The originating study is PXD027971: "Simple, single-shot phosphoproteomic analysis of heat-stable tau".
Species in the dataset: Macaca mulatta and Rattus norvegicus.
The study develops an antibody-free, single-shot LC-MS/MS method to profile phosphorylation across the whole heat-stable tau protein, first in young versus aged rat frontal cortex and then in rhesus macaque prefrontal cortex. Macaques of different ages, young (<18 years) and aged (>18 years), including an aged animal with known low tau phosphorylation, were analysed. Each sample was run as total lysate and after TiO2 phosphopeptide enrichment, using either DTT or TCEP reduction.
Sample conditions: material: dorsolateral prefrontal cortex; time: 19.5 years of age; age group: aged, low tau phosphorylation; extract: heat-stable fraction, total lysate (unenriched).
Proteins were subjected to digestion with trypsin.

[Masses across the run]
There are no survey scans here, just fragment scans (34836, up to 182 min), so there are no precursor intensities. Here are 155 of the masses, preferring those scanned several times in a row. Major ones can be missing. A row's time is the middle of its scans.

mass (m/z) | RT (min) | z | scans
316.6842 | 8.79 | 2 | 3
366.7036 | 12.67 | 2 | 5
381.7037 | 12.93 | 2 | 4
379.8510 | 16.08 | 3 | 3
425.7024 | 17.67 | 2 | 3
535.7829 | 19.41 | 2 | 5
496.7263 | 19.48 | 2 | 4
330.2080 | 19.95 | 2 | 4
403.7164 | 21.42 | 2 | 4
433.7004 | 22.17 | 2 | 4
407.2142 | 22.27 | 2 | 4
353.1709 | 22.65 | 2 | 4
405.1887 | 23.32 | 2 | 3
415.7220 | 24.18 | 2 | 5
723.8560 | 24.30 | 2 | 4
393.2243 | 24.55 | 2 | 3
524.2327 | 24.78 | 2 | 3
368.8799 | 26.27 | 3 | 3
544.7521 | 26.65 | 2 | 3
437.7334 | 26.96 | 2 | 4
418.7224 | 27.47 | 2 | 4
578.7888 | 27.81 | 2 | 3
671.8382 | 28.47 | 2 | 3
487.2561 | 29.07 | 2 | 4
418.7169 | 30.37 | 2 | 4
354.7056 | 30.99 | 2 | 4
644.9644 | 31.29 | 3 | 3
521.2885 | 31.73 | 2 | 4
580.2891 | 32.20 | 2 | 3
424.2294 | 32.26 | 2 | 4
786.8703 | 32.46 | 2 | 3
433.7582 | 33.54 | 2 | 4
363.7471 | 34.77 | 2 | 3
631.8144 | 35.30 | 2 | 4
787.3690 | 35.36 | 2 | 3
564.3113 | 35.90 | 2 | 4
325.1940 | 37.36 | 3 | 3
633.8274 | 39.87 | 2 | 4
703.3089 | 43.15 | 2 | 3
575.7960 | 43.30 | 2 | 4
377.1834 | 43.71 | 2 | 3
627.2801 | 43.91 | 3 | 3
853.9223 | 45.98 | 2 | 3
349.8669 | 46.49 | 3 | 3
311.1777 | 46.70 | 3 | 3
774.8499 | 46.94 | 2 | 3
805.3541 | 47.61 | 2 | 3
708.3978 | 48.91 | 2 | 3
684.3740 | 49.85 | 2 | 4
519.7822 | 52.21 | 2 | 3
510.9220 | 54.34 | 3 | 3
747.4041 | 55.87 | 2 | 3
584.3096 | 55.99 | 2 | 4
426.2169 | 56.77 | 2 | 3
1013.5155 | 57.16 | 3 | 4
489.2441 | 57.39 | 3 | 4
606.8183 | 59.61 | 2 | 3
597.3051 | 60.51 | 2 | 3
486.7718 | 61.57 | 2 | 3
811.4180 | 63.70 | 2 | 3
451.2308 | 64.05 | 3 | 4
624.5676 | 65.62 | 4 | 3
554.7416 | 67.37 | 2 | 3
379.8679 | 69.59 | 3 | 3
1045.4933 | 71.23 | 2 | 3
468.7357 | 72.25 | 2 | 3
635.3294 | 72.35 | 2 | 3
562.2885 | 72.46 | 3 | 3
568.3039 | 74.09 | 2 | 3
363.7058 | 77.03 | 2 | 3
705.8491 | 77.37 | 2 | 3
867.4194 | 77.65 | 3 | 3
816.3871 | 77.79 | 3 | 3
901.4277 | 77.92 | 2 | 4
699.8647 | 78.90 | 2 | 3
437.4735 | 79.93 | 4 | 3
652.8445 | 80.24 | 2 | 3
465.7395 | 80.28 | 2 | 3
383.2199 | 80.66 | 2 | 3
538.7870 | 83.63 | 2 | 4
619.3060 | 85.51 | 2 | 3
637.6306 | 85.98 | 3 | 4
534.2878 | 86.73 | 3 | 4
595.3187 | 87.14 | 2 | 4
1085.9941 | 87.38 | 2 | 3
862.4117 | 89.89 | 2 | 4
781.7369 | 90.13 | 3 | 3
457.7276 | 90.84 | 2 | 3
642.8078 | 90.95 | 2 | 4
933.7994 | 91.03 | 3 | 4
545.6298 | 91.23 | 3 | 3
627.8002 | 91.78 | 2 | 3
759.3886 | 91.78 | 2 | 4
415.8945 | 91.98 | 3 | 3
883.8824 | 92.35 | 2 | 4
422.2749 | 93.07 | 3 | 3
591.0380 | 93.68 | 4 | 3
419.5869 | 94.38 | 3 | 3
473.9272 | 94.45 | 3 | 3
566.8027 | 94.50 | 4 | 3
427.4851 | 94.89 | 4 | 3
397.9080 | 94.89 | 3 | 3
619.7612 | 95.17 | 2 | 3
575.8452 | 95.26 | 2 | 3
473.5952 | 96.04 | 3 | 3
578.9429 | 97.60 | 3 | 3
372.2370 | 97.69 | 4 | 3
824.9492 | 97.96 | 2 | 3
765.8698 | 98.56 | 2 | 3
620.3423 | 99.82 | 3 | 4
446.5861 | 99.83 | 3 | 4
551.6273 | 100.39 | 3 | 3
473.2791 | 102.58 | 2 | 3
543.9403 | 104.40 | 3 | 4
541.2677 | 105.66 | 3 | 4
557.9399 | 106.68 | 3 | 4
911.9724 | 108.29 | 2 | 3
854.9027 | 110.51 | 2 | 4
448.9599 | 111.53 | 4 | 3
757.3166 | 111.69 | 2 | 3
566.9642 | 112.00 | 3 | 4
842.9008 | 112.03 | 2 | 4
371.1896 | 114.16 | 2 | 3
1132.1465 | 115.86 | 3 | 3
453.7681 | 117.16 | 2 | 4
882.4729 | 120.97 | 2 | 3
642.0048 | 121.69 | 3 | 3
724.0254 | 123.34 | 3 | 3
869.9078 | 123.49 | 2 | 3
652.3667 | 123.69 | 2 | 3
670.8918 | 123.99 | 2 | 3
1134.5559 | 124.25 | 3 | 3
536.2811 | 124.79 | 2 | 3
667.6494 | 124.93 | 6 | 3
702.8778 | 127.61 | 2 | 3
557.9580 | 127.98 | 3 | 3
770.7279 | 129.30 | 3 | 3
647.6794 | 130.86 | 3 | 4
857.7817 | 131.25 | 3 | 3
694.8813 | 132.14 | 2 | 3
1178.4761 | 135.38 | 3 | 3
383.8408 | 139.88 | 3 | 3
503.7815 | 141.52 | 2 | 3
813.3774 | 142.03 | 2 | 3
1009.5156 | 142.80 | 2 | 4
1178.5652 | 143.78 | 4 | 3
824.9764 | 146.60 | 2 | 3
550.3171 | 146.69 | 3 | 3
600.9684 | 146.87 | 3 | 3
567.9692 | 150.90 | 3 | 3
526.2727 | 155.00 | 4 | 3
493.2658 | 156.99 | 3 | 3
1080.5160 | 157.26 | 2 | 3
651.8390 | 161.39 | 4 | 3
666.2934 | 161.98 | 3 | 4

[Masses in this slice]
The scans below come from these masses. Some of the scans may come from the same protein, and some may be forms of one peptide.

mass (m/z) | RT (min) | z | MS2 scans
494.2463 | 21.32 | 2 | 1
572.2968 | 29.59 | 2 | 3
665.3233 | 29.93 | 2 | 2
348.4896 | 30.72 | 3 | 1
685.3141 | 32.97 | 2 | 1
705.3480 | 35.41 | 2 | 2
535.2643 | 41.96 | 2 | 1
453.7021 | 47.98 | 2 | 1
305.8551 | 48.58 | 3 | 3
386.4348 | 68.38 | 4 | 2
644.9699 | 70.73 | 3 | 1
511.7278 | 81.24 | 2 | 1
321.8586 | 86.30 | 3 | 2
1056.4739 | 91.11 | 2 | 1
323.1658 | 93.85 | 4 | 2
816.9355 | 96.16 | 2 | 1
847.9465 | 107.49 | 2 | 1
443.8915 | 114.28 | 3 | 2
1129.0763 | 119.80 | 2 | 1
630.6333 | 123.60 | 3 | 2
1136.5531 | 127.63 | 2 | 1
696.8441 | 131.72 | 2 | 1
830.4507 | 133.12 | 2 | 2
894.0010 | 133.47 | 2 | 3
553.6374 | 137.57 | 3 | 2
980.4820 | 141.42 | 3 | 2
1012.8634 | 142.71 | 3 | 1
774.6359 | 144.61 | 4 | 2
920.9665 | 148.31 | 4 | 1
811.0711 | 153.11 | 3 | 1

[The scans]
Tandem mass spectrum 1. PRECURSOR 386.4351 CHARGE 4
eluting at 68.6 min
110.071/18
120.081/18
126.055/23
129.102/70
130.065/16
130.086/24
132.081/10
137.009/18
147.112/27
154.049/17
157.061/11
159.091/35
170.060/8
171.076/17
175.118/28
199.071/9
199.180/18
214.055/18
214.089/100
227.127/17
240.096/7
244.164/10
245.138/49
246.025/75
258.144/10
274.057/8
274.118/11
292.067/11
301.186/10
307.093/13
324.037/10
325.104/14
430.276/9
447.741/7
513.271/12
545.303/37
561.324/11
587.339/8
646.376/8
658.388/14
Fragment assignments: y1 = 147.11, y5 = 646.38, y8++ = 513.27, y1-H2O = 129.10, y1-NH3 = 130.09, y2-H2O = 258.14, y7-NH3++ = 447.74, b2-H2O = 199.07, Imm-H = 110.07, Imm-W = 159.09
Suggested sequence: ESDWNQHKELEK
Estimated confidence: 0.90
From: Myc box-dependent-interacting protein 1 (EGK_05768, G7NB43)

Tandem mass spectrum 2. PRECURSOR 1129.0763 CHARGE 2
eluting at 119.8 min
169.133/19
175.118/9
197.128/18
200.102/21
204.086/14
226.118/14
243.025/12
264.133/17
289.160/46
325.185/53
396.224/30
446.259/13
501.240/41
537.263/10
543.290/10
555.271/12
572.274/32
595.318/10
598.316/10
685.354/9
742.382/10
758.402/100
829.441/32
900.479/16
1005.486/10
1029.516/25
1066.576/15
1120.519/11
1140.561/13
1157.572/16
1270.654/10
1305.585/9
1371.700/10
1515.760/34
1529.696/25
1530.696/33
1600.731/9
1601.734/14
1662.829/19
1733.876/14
Fragment assignments: y4 = 446.26, y7 = 758.40, y8 = 829.44, y9 = 900.48, y10 = 1029.52, y11 = 1157.57, y12 = 1270.65, y13 = 1371.70, y15 = 1515.76, y16 = 1662.83, y17 = 1733.88, b2 = 200.10, b4 = 396.22, b6 = 595.32, b7 = 742.38, y11-NH3 = 1140.56, int. PV-CO = 169.13, int. PV = 197.13, int. QP = 226.12, int. QPV = 325.19, int. PVQAF = 543.29
Suggested sequence: AQPVQAFGSTLQEAAPSQLEGK
Estimated confidence: 0.99
From: Chromosome 1 C1orf198 homolog (C1H1orf198, F6TLD1)
Likely also present: VEQQLSDLDTPVQETVAPQGQDMTSIAPDNR/3 at m/z 1128.21, with y1 = 175.12, y2 = 289.16, y4 = 501.24, y5 = 572.27, b5 = 598.32, b6 = 685.35, y14 = 1529.70, y15 = 1600.73

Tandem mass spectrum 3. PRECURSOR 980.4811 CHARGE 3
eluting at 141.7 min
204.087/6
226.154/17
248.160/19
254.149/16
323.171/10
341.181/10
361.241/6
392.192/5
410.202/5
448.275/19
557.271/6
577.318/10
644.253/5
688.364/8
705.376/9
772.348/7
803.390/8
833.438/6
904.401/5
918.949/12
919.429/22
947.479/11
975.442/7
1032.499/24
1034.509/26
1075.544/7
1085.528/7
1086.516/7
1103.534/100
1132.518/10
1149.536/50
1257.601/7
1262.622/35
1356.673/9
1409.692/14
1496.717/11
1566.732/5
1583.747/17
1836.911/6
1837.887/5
Fragment assignments: y2 = 248.16, y3 = 361.24, y4 = 448.28, y5 = 577.32, y6 = 705.38, y7 = 833.44, y8 = 947.48, y9 = 1034.51, y10 = 1149.54, y11 = 1262.62, y12 = 1409.69, y13 = 1496.72, y14 = 1583.75, y17 = 1836.91, y17++ = 918.95, b2 = 226.15, b7 = 772.35, b9 = 1032.50, b10 = 1103.53, b12 = 1257.60, b13 = 1356.67, y10-NH3 = 1132.52, y14-NH3 = 1566.73, y20-H2O++ = 1075.54, b10-H2O = 1085.53, b10-NH3 = 1086.52, int. PGV = 254.15, int. PGVS = 341.18, int. PSENTD = 644.25
Suggested sequence: KPSENTDFLAPGVSSFIDSNQQESITK
Estimated confidence: 0.99
From: SPARC-like protein 1 (SPARCL1, F6R2E7)

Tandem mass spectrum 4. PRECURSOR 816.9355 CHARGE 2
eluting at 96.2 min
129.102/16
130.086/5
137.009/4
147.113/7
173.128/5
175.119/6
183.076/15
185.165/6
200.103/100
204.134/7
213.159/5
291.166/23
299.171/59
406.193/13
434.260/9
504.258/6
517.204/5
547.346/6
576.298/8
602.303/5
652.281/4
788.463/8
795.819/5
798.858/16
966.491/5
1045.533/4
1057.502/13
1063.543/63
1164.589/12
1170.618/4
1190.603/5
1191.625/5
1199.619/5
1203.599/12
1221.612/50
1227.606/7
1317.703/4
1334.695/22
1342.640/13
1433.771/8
Fragment assignments: y1 = 147.11, y4 = 434.26, y5 = 547.35, y9 = 966.49, y10 = 1063.54, y11 = 1164.59, y12 = 1221.61, y13 = 1334.70, y14 = 1433.77, b2 = 200.10, b3 = 299.17, y1-H2O = 129.10, y1-NH3 = 130.09, y10-H2O = 1045.53, y12-H2O = 1203.60, y12-H2O++ = 602.30, b2-NH3 = 183.08, int. VI-CO = 185.17, int. VI = 213.16, int. PCSTQ = 517.20
Suggested sequence: AQVIGTPCSTQISSLK
Estimated confidence: 0.99
From: Oligodendrocyte-myelin glycoprotein (OMG, F7GZA4)

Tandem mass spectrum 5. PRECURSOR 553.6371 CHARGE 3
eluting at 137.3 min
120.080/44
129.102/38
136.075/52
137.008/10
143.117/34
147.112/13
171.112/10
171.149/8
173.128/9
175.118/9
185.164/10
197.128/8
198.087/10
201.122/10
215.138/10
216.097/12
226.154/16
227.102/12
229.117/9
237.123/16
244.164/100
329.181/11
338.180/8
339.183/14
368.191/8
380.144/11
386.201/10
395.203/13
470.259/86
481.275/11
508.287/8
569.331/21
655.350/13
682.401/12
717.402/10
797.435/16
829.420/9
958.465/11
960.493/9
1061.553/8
Fragment assignments: y1 = 147.11, y2 = 244.16, y4 = 470.26, y5 = 569.33, y6 = 682.40, y7 = 797.44, y8 = 960.49, y9 = 1061.55, b2 = 171.11, b4 = 386.20, y1-H2O = 129.10, y2-H2O = 226.15, b4-H2O = 368.19, b5-H2O = 481.28, a2 = 143.12, int. VT-CO = 173.13, int. VP = 197.13, int. NT-H2O = 198.09, int. VT = 201.12, int. TL = 215.14, int. NT = 216.10, int. PE = 227.10, int. DL = 229.12, int. INT = 329.18, int. TYD = 380.14, Imm-Y = 136.08
Suggested sequence: GINTLVTYDLVPEPK
Estimated confidence: 0.99
From: Cytochrome c oxidase subunit 5A, mitochondrial (COX5A, Q53CF8)

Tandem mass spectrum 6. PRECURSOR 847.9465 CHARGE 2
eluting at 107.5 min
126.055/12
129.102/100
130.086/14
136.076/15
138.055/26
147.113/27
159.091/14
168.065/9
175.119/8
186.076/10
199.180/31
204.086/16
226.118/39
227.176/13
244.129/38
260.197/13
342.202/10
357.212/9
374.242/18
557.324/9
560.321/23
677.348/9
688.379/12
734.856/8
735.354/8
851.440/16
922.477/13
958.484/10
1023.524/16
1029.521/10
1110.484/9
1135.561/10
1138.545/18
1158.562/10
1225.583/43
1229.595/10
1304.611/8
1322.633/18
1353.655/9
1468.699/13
Fragment assignments: y1 = 147.11, y2 = 260.20, y3 = 374.24, y4 = 560.32, y5 = 688.38, y6 = 851.44, y7 = 922.48, y8 = 1023.52, y9 = 1138.55, y10 = 1225.58, y11++ = 677.35, y12 = 1468.70, y12++ = 734.86, b2 = 227.18, b3 = 342.20, b5 = 557.32, b10 = 1135.56, y1-H2O = 129.10, y1-NH3 = 130.09, y3-NH3 = 357.21, b11-NH3 = 1304.61, a2 = 199.18, int. DK = 244.13, Imm-Y = 136.08, Imm-W = 159.09, y12++ M+1 = 735.35
Suggested sequence: LLDKSDTAYQWNLK
Estimated confidence: 0.90
From: Oligodendrocyte-myelin glycoprotein (OMG, F7GZA4)

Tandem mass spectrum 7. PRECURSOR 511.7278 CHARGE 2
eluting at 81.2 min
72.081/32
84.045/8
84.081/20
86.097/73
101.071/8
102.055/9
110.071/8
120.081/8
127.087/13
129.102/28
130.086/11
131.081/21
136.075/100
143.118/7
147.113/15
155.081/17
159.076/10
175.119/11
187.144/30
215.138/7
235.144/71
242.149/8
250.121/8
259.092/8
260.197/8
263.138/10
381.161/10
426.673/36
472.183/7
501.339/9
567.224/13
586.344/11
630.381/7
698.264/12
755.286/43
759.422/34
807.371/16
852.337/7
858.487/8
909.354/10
Fragment assignments: y1 = 147.11, y2 = 250.12, y3 = 381.16, y5 = 567.22, y6 = 698.26, y7 = 755.29, y8 = 852.34, y8++ = 426.67, y9 = 909.35, y1-H2O = 129.10, y1-NH3 = 130.09, a2 = 143.12, int. PGMAD = 472.18, Imm-K-NH3 = 84.08, Imm-L/I = 86.10
Suggested sequence: LGPGMADMCK
Estimated confidence: 0.99
From: Prosaposin (EGK_19750, G7N278)

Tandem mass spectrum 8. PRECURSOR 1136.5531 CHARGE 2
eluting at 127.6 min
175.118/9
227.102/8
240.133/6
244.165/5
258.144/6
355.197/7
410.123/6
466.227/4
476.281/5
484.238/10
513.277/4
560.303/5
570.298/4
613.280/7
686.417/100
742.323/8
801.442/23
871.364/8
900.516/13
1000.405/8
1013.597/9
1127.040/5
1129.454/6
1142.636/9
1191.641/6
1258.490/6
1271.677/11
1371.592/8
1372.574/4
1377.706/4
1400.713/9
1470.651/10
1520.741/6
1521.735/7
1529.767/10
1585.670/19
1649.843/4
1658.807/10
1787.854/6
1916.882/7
Fragment assignments: y1 = 175.12, y4 = 476.28, y6 = 686.42, y7 = 801.44, y8 = 900.52, y9 = 1013.60, y10 = 1142.64, y11 = 1271.68, y12 = 1400.71, y13 = 1529.77, y14 = 1658.81, y15 = 1787.85, b12 = 1372.57, int. KE-H2O = 240.13, int. KE = 258.14, int. PKE = 355.20, int. PKEE = 484.24, int. PKEEE = 613.28, int. PKEEEE = 742.32
Suggested sequence: SGDPKEEEEEELVDPLTTVR
Estimated confidence: 0.90
From: Cytochrome b-c1 complex subunit 6, mitochondrial (Uqcrh, Q5M9I5, Rattus norvegicus)

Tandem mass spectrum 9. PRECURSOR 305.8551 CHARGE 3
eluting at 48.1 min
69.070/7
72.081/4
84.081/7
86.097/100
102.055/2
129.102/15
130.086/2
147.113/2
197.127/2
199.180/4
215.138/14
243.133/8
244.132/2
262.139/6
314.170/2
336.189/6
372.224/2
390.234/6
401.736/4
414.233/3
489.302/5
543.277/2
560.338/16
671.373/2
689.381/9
Fragment assignments: y1 = 147.11, y2 = 262.14, y3 = 390.23, y4 = 489.30, y5 = 560.34, y6 = 689.38, y7++ = 401.74, y1-H2O = 129.10, y1-NH3 = 130.09, y3-H2O = 372.22, y6-H2O = 671.37, y6-H2O++ = 336.19, a2 = 199.18, int. LE-CO = 215.14, int. LE = 243.13, int. LEA = 314.17, int. AVKD = 414.23, Imm-V = 72.08, Imm-K-NH3 = 84.08, Imm-L/I = 86.10, Imm-E = 102.06
Suggested sequence: ILEAVKDK
Estimated confidence: 0.99
From: Cytochrome c oxidase subunit 5A, mitochondrial (COX5A, Q53CF8)

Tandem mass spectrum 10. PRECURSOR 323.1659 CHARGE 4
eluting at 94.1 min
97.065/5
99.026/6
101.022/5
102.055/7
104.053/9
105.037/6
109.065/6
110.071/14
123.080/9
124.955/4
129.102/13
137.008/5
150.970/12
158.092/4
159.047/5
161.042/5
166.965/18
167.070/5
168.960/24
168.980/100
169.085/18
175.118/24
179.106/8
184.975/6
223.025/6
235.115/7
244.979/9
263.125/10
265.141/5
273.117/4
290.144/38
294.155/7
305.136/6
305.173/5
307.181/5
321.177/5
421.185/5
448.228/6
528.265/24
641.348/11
Fragment assignments: y1 = 175.12, y2 = 290.14, y3 = 421.19, b3 = 294.16, b5 = 528.27, b6 = 641.35, b6++ = 321.18, y1-NH3 = 158.09, y2-NH3 = 273.12, a2 = 129.10, Imm-E = 102.06, Imm-M = 104.05, Imm-H = 110.07
Suggested sequence: GVHPHIVEMDR
Estimated confidence: 0.99
From: LIM and SH3 domain protein 1 (NEBL, A0A1D5RAK7)

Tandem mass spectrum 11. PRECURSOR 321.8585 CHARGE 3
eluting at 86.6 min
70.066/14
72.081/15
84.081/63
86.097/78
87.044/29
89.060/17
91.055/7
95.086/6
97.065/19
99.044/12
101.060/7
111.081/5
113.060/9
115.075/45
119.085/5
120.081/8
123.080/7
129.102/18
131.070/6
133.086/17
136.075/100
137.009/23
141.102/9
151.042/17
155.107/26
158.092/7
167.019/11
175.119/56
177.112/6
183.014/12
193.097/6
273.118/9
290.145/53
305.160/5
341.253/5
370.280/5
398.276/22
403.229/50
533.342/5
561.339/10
Fragment assignments: y1 = 175.12, y2 = 290.15, y3 = 403.23, b3 = 341.25, b4 = 398.28, b5 = 561.34, y1-NH3 = 158.09, y2-NH3 = 273.12, a4 = 370.28, a5 = 533.34, Imm-V = 72.08, Imm-K-NH3 = 84.08, Imm-L/I = 86.10, Imm-Y = 136.08
Suggested sequence: KLVGYLDR
Estimated confidence: 0.99
From: Prosaposin (EGK_19750, G7N278)

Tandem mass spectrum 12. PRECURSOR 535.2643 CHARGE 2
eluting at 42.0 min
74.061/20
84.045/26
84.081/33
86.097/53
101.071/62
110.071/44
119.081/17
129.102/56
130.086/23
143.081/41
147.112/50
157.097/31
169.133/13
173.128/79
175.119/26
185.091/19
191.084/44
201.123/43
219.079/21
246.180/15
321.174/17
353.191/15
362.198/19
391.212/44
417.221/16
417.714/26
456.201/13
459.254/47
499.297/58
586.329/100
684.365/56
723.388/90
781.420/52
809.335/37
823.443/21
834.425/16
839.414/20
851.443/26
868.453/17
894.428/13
Fragment assignments: y1 = 175.12, y4 = 499.30, y5 = 586.33, y6 = 723.39, y6++ = 362.20, y7 = 851.44, b2 = 219.08, y6-H2O++ = 353.19, y7-NH3 = 834.43, y7-H2O++ = 417.22, y7-NH3++ = 417.71, a2 = 191.08, Imm-Q-NH3 = 84.05, Imm-L/I = 86.10, Imm-Q = 101.07, Imm-H = 110.07
Suggested sequence: SMQHSPNLR
Estimated confidence: 0.99
From: LIM and SH3 domain protein 1 (NEBL, A0A1D5RAK7)

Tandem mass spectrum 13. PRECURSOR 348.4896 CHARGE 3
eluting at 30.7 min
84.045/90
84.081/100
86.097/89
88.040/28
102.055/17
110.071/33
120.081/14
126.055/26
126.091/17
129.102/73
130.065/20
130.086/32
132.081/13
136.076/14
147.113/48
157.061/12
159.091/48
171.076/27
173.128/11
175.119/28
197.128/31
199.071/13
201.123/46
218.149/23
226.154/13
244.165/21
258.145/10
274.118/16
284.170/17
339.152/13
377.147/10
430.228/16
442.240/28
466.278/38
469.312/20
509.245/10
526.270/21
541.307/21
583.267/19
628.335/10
Fragment assignments: y1 = 147.11, y2 = 284.17, y4 = 526.27, y1-H2O = 129.10, y1-NH3 = 130.09, y4-NH3 = 509.25, b2-H2O = 199.07, a1 = 102.06, Imm-E-H2O = 84.05, Imm-K-NH3 = 84.08, Imm-D = 88.04, Imm-H = 110.07, Imm-W = 159.09
Suggested sequence: ESDWNQHK
Estimated confidence: 0.90
From: Myc box-dependent-interacting protein 1 (EGK_05768, G7NB43)

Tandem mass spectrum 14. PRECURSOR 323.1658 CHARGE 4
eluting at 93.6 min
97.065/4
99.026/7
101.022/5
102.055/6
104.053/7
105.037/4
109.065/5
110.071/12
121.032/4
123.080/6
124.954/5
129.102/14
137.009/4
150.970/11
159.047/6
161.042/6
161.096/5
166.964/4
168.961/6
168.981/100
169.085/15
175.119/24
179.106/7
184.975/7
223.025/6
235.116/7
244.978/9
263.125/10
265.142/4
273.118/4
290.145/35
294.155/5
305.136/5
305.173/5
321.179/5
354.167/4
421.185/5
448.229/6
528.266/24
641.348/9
The same precursor as scan 10. Shared peaks include that scan's b3, b5, b6, b6++, y1, y2 and y3.
Fragment assignments: y1 = 175.12, y2 = 290.15, y3 = 421.19, b3 = 294.16, b5 = 528.27, b6 = 641.35, b6++ = 321.18, y2-NH3 = 273.12, a2 = 129.10, Imm-E = 102.06, Imm-M = 104.05, Imm-H = 110.07
Suggested sequence: GVHPHIVEMDR
Estimated confidence: 0.99
From: LIM and SH3 domain protein 1 (NEBL, A0A1D5RAK7)

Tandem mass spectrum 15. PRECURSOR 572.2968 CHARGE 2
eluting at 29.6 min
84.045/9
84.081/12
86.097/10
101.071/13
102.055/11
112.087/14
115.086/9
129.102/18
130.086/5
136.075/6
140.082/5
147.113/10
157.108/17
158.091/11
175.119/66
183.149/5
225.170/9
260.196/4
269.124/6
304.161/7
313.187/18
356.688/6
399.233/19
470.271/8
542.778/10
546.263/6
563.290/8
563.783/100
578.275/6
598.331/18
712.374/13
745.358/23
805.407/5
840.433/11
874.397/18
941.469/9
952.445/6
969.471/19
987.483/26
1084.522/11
Fragment assignments: y1 = 175.12, y2 = 304.16, y4 = 546.26, y6 = 745.36, y7 = 874.40, y8 = 987.48, b3 = 399.23, b4 = 470.27, b5 = 598.33, b6 = 712.37, b6++ = 356.69, b7 = 840.43, b8 = 969.47, y1-H2O = 157.11, y1-NH3 = 158.09, b8-NH3 = 952.45, p-H2O++ = 563.29, p-NH3++ = 563.78, Imm-E-H2O = 84.05, Imm-L/I = 86.10, Imm-Q = 101.07, Imm-E = 102.06, Imm-R-NH3 = 112.09
Suggested sequence: RLEAQNQER
Estimated confidence: 0.99
From: cAMP regulated phosphoprotein 21 (ARPP21, F7DCJ5)

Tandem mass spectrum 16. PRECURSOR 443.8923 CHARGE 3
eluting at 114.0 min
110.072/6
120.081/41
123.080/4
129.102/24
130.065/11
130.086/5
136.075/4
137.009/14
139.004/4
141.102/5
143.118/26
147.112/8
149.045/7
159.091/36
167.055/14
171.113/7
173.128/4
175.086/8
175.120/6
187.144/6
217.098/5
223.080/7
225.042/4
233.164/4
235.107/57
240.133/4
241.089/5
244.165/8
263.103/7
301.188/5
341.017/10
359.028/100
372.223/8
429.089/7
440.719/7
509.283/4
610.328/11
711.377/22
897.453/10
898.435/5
Fragment assignments: y1 = 147.11, y2 = 244.17, y3 = 301.19, y4 = 372.22, y5 = 509.28, y6 = 610.33, y7 = 711.38, y8 = 897.45, b2 = 263.10, y1-H2O = 129.10, y1-NH3 = 130.09, y8-NH3++ = 440.72, a2 = 235.11, int. GL-CO = 143.12, int. GL = 171.11, Imm-H = 110.07, Imm-F = 120.08, Imm-W = 159.09
Suggested sequence: DFGLWTTHAGPK
Estimated confidence: 0.99
From: MAP6 domain-containing protein 1 (MAP6D1, H9FZZ6)

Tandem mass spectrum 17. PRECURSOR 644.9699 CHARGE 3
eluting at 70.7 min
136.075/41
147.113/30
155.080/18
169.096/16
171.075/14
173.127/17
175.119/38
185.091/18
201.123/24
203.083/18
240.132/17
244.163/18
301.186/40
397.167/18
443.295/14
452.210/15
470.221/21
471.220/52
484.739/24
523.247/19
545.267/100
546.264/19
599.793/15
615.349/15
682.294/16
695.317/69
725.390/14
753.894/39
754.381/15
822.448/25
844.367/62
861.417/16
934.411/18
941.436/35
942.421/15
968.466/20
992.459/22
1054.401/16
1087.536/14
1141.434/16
Fragment assignments: y1 = 175.12, y5 = 545.27, y8 = 844.37, y9 = 941.44, y9++ = 471.22, b2 = 169.10, b3 = 240.13, b6 = 523.25, b11 = 992.46, int. DPPS = 397.17, int. PAAPD = 452.21, int. PASVD = 470.22
Suggested sequence: APAAPDPASVDPPSDPSADR
Estimated confidence: 0.90
From: APC membrane recruitment protein 2 (FAM123A, H9FFK7)

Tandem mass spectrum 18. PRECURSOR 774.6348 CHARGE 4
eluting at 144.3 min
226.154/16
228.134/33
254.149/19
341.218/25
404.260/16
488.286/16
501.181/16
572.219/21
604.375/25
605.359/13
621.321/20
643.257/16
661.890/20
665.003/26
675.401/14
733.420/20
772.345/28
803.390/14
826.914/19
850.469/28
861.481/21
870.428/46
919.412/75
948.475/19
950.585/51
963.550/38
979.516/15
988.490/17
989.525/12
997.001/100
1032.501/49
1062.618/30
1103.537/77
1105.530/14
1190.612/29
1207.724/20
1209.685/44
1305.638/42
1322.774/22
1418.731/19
Against scan 3, the neutral mass is about 156.09 Da heavier. Shared peaks include scan 3's b2, b7, b9 and b10. Shifted by that mass: that scan's y4 to 604.38 (y5 here), y5 to 733.42 (y6 here), y6 to 861.48 (y7 here), y7 to 989.53 (y8 here), y9 to 1190.61 (y10 here).
Fragment assignments: y3 = 404.26, y5 = 604.38, y6 = 733.42, y7 = 861.48, y8 = 989.53, y10 = 1190.61, y11 = 1305.64, y12 = 1418.73, y14++ = 826.91, y15++ = 870.43, y17++ = 948.48, y18+++ = 665.00, b2 = 226.15, b7 = 772.35, b8 = 919.41, b9 = 1032.50, b10 = 1103.54, y18-NH3++ = 988.49, int. PGV = 254.15
Suggested sequence: KPSENTDFLAPGVSSFIDSNQQESITKR
Estimated confidence: 0.99
From: SPARC-like protein 1 (SPARCL1, F6R2E7)

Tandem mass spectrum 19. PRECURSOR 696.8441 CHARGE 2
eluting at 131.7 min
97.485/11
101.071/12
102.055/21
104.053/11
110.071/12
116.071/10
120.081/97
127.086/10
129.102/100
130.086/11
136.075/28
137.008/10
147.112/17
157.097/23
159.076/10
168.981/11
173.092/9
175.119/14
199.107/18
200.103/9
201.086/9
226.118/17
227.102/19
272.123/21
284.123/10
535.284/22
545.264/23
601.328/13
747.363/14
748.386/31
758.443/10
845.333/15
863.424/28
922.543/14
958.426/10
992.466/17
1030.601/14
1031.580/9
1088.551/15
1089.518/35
Fragment assignments: y1 = 116.07, y5 = 601.33, y7 = 863.42, y8 = 992.47, y9 = 1089.52, y9++ = 545.26, b2 = 157.10, a2 = 129.10, int. PE-CO = 199.11, int. PE = 227.10, Imm-E = 102.06, Imm-F = 120.08
Suggested sequence: GVFPEN[Deamidated]FTERVP
Estimated confidence: 0.99
From: Myc box-dependent-interacting protein 1 (EGK_05768, G7NB43)

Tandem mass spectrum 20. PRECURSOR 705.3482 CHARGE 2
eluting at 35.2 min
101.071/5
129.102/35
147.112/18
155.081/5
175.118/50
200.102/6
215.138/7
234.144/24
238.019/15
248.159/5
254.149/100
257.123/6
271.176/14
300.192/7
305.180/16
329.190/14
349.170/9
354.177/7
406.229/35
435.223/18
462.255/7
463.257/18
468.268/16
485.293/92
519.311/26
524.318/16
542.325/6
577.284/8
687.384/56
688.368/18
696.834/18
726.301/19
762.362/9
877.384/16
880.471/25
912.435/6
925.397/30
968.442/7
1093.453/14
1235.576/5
Fragment assignments: y1 = 175.12, y4 = 485.29, y11++ = 577.28, b2 = 200.10, b3 = 257.12, b4 = 354.18, b10 = 925.40, b13 = 1235.58, y4-NH3 = 468.27, y9-NH3 = 968.44, p-NH3++ = 696.83, Imm-Q = 101.07
Suggested sequence: AQGPAGQEADGPRR
Estimated confidence: 0.90
From: Zinc finger piccolo-type domain-containing protein (EGK_11633, G7MIM0)

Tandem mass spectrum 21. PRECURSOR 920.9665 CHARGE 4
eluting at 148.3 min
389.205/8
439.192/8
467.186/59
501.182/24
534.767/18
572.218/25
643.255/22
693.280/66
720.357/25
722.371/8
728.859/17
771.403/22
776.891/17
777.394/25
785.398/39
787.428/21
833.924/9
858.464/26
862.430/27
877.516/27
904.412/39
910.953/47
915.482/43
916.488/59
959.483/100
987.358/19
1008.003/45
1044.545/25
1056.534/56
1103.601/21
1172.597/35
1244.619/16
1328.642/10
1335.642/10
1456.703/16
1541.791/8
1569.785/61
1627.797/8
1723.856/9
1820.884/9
Fragment assignments: y7 = 787.43, y8 = 858.46, y9 = 1044.55, y11 = 1172.60, y16 = 1723.86, y16++ = 862.43, y17 = 1820.88, y17++ = 910.95, y18++ = 959.48, y19++ = 1008.00, y20++ = 1056.53, b4 = 467.19, b6 = 693.28, b12 = 1328.64, b13 = 1456.70, b13++ = 728.86, b14 = 1569.79, b14++ = 785.40, b15++ = 833.92, b14-NH3++ = 776.89, a4 = 439.19, a14 = 1541.79, b14-NH3++ M+1 = 777.39
Suggested sequence: [Acetyl]-ASEHPEPPKAELQLPPPPPPGHYGAWAAQELQAK
Estimated confidence: 0.90
From: Splicing factor 3B subunit 2 (SF3B2, G7NC70)

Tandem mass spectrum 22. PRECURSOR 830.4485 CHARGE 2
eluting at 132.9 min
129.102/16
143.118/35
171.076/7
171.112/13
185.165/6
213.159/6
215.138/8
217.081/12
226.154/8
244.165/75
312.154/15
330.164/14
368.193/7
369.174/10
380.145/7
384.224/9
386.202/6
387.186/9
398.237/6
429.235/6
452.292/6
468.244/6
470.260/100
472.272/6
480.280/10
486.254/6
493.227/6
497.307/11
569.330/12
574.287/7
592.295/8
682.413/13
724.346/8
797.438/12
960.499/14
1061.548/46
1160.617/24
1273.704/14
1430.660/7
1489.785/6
Against scan 5, the neutral mass is about 0.99 Da heavier. Shared peaks include that scan's b2, y2, y4, y5, y6, y7, y8 and y9. Shifted by that mass: scan 5's b4 to 387.19.
Fragment assignments: y2 = 244.17, y4 = 470.26, y5 = 569.33, y6 = 682.41, y7 = 797.44, y8 = 960.50, y9 = 1061.55, y10 = 1160.62, y11 = 1273.70, y13 = 1489.79, b2 = 171.11, b4 = 387.19, y1-H2O = 129.10, y2-H2O = 226.15, b4-H2O = 369.17, a2 = 143.12, int. LV-CO = 185.17, int. LV = 213.16, int. TL = 215.14, int. N[Deamidated]T = 217.08, int. IN[Deamidated]T-H2O = 312.15, int. IN[Deamidated]T = 330.16, int. TYD = 380.15, int. N[Deamidated]TLV = 429.24, int. TYDL = 493.23
Suggested sequence: GIN[Deamidated]TLVTYDLVPEPK
Estimated confidence: 0.70
Runners-up: GINTLVTYDLVPEPK selected as M+1, probability 0.30
Either deamidation, or the instrument picked a heavier isotope.
From: Cytochrome c oxidase subunit 5A, mitochondrial (COX5A, Q53CF8)

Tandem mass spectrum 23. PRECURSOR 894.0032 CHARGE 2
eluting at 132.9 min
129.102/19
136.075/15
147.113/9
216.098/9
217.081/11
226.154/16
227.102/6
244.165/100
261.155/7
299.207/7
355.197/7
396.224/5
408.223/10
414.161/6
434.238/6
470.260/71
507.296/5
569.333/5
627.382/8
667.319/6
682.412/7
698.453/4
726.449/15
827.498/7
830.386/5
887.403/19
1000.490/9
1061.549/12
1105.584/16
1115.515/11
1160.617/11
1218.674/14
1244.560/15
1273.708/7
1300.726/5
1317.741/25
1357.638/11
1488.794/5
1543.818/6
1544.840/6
Compared with scan 5, this peptide measures about 128.10 Da heavier. Recurring here: scan 5's y1, y2, y4, y5, y6 and y9. Moved by the same mass: scan 5's b2 to 299.21 (b3 here).
Fragment assignments: y1 = 147.11, y2 = 244.17, y4 = 470.26, y5 = 569.33, y6 = 682.41, y9 = 1061.55, y10 = 1160.62, y11 = 1273.71, y13 = 1488.79, b3 = 299.21, b6 = 627.38, b7 = 726.45, b8 = 827.50, b10 = 1105.58, b11 = 1218.67, b12 = 1317.74, y1-H2O = 129.10, y2-H2O = 226.15, y3-H2O = 355.20, b4-NH3 = 396.22, a7 = 698.45, int. NT = 216.10, int. PE = 227.10, Imm-Y = 136.08
Suggested sequence: KGINTLVTYDLVPEPK
Estimated confidence: 0.99
From: Cytochrome c oxidase subunit 5A, mitochondrial (COX5A, Q53CF8)
Likely also present: TDSQLEDLGYC[Carbamidomethyl]VFNK/2 at m/z 894.91, with b2 = 217.08, y2 = 261.16, y3 = 408.22, y5 = 667.32, y6 = 830.39, y7 = 887.40, y8 = 1000.49, y9 = 1115.52, y10 = 1244.56, y11 = 1357.64

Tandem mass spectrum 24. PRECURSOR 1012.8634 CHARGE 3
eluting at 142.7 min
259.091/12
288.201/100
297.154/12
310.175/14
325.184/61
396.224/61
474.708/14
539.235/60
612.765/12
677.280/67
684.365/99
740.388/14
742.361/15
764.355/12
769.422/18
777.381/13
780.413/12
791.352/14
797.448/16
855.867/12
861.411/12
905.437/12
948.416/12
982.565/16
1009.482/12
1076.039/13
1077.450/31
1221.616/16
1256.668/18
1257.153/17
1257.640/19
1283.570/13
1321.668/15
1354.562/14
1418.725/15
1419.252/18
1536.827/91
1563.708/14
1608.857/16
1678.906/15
Fragment assignments: y2 = 288.20, y6 = 684.37, y7 = 797.45, y9 = 982.57, y14 = 1536.83, y16 = 1678.91, y27++ = 1418.73, b3 = 297.15, b4 = 396.22, y7-NH3 = 780.41, int. QPV = 325.18
Suggested sequence: AQPVQAFGSTLQEAAPSQLEGKLPSPDIR selected as M+1
Estimated confidence: 0.70
Runners-up: AQPVQAFGSTLQ[Deamidated]EAAPSQLEGKLPSPDIR, probability 0.15
Either deamidation, or the instrument picked a heavier isotope.
From: Chromosome 1 C1orf198 homolog (C1H1orf198, F6TLD1)

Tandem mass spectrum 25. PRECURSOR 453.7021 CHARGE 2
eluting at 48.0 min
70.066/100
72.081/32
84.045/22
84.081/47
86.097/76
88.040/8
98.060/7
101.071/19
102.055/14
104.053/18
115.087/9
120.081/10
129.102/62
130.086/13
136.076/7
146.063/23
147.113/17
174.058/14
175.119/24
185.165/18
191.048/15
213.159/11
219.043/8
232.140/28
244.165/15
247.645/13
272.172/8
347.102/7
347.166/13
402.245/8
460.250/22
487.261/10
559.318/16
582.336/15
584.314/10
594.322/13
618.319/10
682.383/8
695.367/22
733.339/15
Fragment assignments: y1 = 175.12, y3 = 402.25, y5 = 618.32, y6 = 733.34, b1 = 174.06, a1 = 146.06, Imm-V = 72.08, Imm-E-H2O = 84.05, Imm-D = 88.04, Imm-Q = 101.07, Imm-E = 102.06, Imm-M = 104.05
Suggested sequence: [Acetyl]-MDSEVQR
Estimated confidence: 0.98
From: Anaphase-promoting complex subunit 13 (ANAPC13, F7ENP2)

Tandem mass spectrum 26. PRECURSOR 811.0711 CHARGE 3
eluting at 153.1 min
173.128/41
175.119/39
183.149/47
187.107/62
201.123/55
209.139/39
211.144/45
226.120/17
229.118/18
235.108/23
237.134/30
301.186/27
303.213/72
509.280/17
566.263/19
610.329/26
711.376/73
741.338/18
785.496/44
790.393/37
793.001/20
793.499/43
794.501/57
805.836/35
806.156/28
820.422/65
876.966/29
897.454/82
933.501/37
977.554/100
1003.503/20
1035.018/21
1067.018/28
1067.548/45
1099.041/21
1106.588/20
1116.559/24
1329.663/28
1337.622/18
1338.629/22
Fragment assignments: y3 = 301.19, y5 = 509.28, y6 = 610.33, y7 = 711.38, y8 = 897.45, y10 = 1067.55, y12 = 1329.66, y17++ = 1003.50, a2 = 187.11, int. AGP = 226.12
Suggested sequence: DVPLTQYQRDFGLWTTHAGPK selected as M+1
Estimated confidence: 0.45
Runners-up: DVPLTQYQ[Deamidated]RDFGLWTTHAGPK, probability 0.25; DVPLTQ[Deamidated]YQRDFGLWTTHAGPK, probability 0.20
Either deamidation, or the instrument picked a heavier isotope.
From: MAP6 domain-containing protein 1 (MAP6D1, H9FZZ6)

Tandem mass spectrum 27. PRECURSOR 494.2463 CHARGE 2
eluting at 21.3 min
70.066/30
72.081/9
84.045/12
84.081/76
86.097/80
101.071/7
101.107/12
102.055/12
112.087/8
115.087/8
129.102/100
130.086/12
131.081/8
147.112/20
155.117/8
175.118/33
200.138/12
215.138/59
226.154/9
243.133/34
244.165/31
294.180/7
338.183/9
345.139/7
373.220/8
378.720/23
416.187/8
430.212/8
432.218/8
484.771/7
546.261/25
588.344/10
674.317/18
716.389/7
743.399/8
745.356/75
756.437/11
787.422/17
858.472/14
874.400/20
Against scan 15, the neutral mass is about 156.10 Da lighter. Shared peaks include that scan's y1, y4, y6 and y7. Moved by the same mass: scan 15's b3 to 243.13 (b2 here).
Fragment assignments: y1 = 175.12, y3 = 432.22, y4 = 546.26, y5 = 674.32, y6 = 745.36, y7 = 874.40, b2 = 243.13, a2 = 215.14, Imm-E-H2O = 84.05, Imm-L/I = 86.10, Imm-Q = 101.07, Imm-E = 102.06, Imm-R-NH3 = 112.09
Suggested sequence: LEAQNQER
Estimated confidence: 0.99
From: cAMP regulated phosphoprotein 21 (ARPP21, F7DCJ5)

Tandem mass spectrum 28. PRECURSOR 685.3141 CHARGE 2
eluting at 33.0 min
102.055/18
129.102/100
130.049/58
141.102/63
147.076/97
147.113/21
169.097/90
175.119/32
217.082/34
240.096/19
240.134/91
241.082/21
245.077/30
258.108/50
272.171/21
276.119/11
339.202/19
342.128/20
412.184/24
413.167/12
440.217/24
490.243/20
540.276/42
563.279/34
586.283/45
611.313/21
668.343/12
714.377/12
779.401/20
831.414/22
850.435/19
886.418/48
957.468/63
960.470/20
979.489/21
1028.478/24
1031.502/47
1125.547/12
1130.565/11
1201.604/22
Fragment assignments: y1 = 147.08, y2 = 276.12, y6 = 586.28, y7 = 714.38, y9 = 886.42, y10 = 957.47, y12 = 1125.55, y12++ = 563.28, b2 = 245.08, b3 = 342.13, b4 = 413.17, y1-NH3 = 130.05, y2-H2O = 258.11, a2 = 217.08, int. PAA = 240.13, int. PAAGD = 412.18, int. PAAAE = 440.22, int. PAAGDK = 540.28, Imm-E = 102.06
Suggested sequence: DEPAAGDKPAAAEQ
Estimated confidence: 0.99
From: Coiled-coil domain containing 32 (CCDC32, A0A1D5QJD9)

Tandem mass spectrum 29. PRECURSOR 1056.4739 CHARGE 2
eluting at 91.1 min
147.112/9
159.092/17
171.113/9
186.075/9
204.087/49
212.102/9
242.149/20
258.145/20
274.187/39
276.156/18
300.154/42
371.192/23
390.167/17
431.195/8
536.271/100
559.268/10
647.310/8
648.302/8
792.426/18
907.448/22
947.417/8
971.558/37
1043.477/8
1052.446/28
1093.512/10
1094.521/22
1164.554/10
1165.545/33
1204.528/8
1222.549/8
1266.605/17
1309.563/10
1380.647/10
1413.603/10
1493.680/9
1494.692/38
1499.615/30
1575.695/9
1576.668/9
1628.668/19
Fragment assignments: y2 = 274.19, y10 = 1052.45, y11 = 1165.55, y12 = 1222.55, y13 = 1309.56, y15 = 1499.62, y16 = 1628.67, b2 = 242.15, b3 = 371.19, b9 = 947.42, b10-NH3 = 1043.48, int. SGL = 258.15
Suggested sequence: LQELESCSGLGSTSDDTDVR
Estimated confidence: 0.99
From: GTPase-activating protein and VPS9 domain-containing protein 1 (GAPVD1, F6TBE4)

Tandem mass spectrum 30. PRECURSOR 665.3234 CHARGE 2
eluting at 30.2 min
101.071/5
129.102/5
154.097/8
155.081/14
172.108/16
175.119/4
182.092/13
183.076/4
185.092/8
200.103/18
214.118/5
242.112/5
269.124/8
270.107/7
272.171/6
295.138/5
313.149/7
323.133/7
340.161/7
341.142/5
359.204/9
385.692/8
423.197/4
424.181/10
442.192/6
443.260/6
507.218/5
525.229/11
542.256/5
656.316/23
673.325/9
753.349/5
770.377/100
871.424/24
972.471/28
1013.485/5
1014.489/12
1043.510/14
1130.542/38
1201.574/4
Fragment assignments: y1 = 175.12, y2 = 272.17, y3 = 359.20, y6 = 673.33, y7 = 770.38, y7++ = 385.69, y8 = 871.42, y9 = 972.47, y10 = 1043.51, y11 = 1130.54, y12 = 1201.57, b2 = 200.10, y7-NH3 = 753.35, b2-H2O = 182.09, b2-NH3 = 183.08, b3-H2O = 269.12, b3-NH3 = 270.11, b4-H2O = 340.16, b4-NH3 = 341.14, b5-NH3 = 442.19, b6-H2O = 542.26, a1 = 101.07, a2 = 172.11, p-H2O++ = 656.32, int. PG = 155.08, int. SP = 185.09
Suggested sequence: QASATTPGQESPR
Estimated confidence: 0.99
From: Zinc finger piccolo-type domain-containing protein (EGK_11633, G7MIM0)

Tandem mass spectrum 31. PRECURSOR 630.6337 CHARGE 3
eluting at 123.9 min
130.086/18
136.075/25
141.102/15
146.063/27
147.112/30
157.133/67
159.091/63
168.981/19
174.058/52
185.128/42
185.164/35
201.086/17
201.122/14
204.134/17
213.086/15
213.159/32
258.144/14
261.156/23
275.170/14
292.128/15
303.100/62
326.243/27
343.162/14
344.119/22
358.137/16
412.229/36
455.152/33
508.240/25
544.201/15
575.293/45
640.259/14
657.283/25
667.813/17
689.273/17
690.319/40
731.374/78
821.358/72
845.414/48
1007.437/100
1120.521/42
Fragment assignments: y1 = 147.11, y2 = 275.17, y3 = 412.23, y4 = 575.29, y5 = 690.32, y6 = 821.36, y7 = 1007.44, y8 = 1120.52, b2 = 185.13, b6 = 657.28, y1-NH3 = 130.09, y2-NH3 = 258.14, b6-NH3 = 640.26, a2 = 157.13, int. AE = 201.09, int. NDL = 343.16, int. NND = 344.12, int. ENN = 358.14, Imm-Y = 136.08, Imm-W = 159.09
Suggested sequence: IAENNDLLWMDYHQK
Estimated confidence: 0.99
From: Myc box-dependent-interacting protein 1 (EGK_05768, G7NB43)

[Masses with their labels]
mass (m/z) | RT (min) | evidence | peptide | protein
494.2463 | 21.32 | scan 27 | LEAQNQER | ARPP21
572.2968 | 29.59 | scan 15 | RLEAQNQER | ARPP21
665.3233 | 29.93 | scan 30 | QASATTPGQESPR | Zinc finger piccolo-type domain-containing protein (G7MIM0)
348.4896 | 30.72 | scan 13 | ESDWNQHK | Myc box-dependent-interacting protein 1 (G7NB43)
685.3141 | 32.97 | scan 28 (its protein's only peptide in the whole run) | DEPAAGDKPAAAEQ | CCDC32 (rests on one peptide)
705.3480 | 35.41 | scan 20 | AQGPAGQEADGPRR | Zinc finger piccolo-type domain-containing protein (G7MIM0)
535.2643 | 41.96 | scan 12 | SMQHSPNLR | NEBL
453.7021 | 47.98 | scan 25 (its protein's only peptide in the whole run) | [Acetyl]-MDSEVQR | ANAPC13 (rests on one peptide)
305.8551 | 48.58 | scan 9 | ILEAVKDK | COX5A
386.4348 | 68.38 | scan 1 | ESDWNQHKELEK | Myc box-dependent-interacting protein 1 (G7NB43)
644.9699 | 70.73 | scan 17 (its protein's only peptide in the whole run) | APAAPDPASVDPPSDPSADR | FAM123A (rests on one peptide)
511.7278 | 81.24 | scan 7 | LGPGMADMCK | Prosaposin (G7N278)
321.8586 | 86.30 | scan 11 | KLVGYLDR | Prosaposin (G7N278)
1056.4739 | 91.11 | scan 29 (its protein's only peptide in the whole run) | LQELESCSGLGSTSDDTDVR | GAPVD1 (rests on one peptide)
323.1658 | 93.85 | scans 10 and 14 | GVHPHIVEMDR | NEBL
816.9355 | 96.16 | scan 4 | AQVIGTPCSTQISSLK | OMG
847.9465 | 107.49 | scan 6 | LLDKSDTAYQWNLK | OMG
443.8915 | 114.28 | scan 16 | DFGLWTTHAGPK | MAP6D1
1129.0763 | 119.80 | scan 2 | AQPVQAFGSTLQEAAPSQLEGK | C1H1orf198
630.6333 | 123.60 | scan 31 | IAENNDLLWMDYHQK | Myc box-dependent-interacting protein 1 (G7NB43)
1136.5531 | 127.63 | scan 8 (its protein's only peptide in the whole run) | SGDPKEEEEEELVDPLTTVR | Uqcrh (rests on one peptide)
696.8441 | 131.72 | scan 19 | GVFPEN[Deamidated]FTERVP | Myc box-dependent-interacting protein 1 (G7NB43)
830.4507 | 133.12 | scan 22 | GIN[Deamidated]TLVTYDLVPEPK (uncertain) | COX5A
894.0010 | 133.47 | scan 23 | KGINTLVTYDLVPEPK | COX5A
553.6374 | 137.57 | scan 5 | GINTLVTYDLVPEPK | COX5A
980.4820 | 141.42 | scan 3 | KPSENTDFLAPGVSSFIDSNQQESITK | SPARCL1
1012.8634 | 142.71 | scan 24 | AQPVQAFGSTLQEAAPSQLEGKLPSPDIR selected as M+1 (uncertain) | C1H1orf198
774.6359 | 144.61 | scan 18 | KPSENTDFLAPGVSSFIDSNQQESITKR | SPARCL1
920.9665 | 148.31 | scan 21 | [Acetyl]-ASEHPEPPKAELQLPPPPPPGHYGAWAAQELQAK | SF3B2
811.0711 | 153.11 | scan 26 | DVPLTQYQRDFGLWTTHAGPK selected as M+1 (uncertain) | MAP6D1

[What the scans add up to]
- Scans 1, 13, 19 and 31: 4 peptides of Myc box-dependent-interacting protein 1 (EGK_05768, G7NB43). These scans cover residues 103-117, 568-579 and 582-593 of its 593 residues.
- Scans 2 and 24: 2 peptides of Chromosome 1 C1orf198 homolog (C1H1orf198, F6TLD1). These scans cover residues 265-293 of its 369 residues.
- Scans 3 and 18: 2 peptides of SPARC-like protein 1 (SPARCL1, F6R2E7). These scans cover residues 133-160 of its 673 residues.
- Scans 4 and 6: 2 peptides of Oligodendrocyte-myelin glycoprotein (OMG, F7GZA4). These scans cover residues 113-126 and 247-262 of its 440 residues.
- Scans 5, 9, 22 and 23: 3 peptides of Cytochrome c oxidase subunit 5A, mitochondrial (COX5A, Q53CF8). These scans cover residues 72-87 and 108-115 of its 150 residues.
- Scans 7 and 11: 2 peptides of Prosaposin (EGK_19750, G7N278). These scans cover residues 233-242 and 414-421 of its 562 residues.
- Scans 10, 12 and 14: 2 peptides of LIM and SH3 domain protein 1 (NEBL, A0A1D5RAK7). These scans cover residues 160-170 and 205-213 of its 303 residues.
- Scans 15 and 27: 2 peptides of cAMP regulated phosphoprotein 21 (ARPP21, F7DCJ5). These scans cover residues 45-53 of its 847 residues.
- Scans 16 and 26: 2 peptides of MAP6 domain-containing protein 1 (MAP6D1, H9FZZ6). These scans cover residues 63-83 of its 199 residues.
- Scans 20 and 30: 2 peptides of Zinc finger piccolo-type domain-containing protein (EGK_11633, G7MIM0). These scans cover residues 70-82 and 86-99 of its 4131 residues.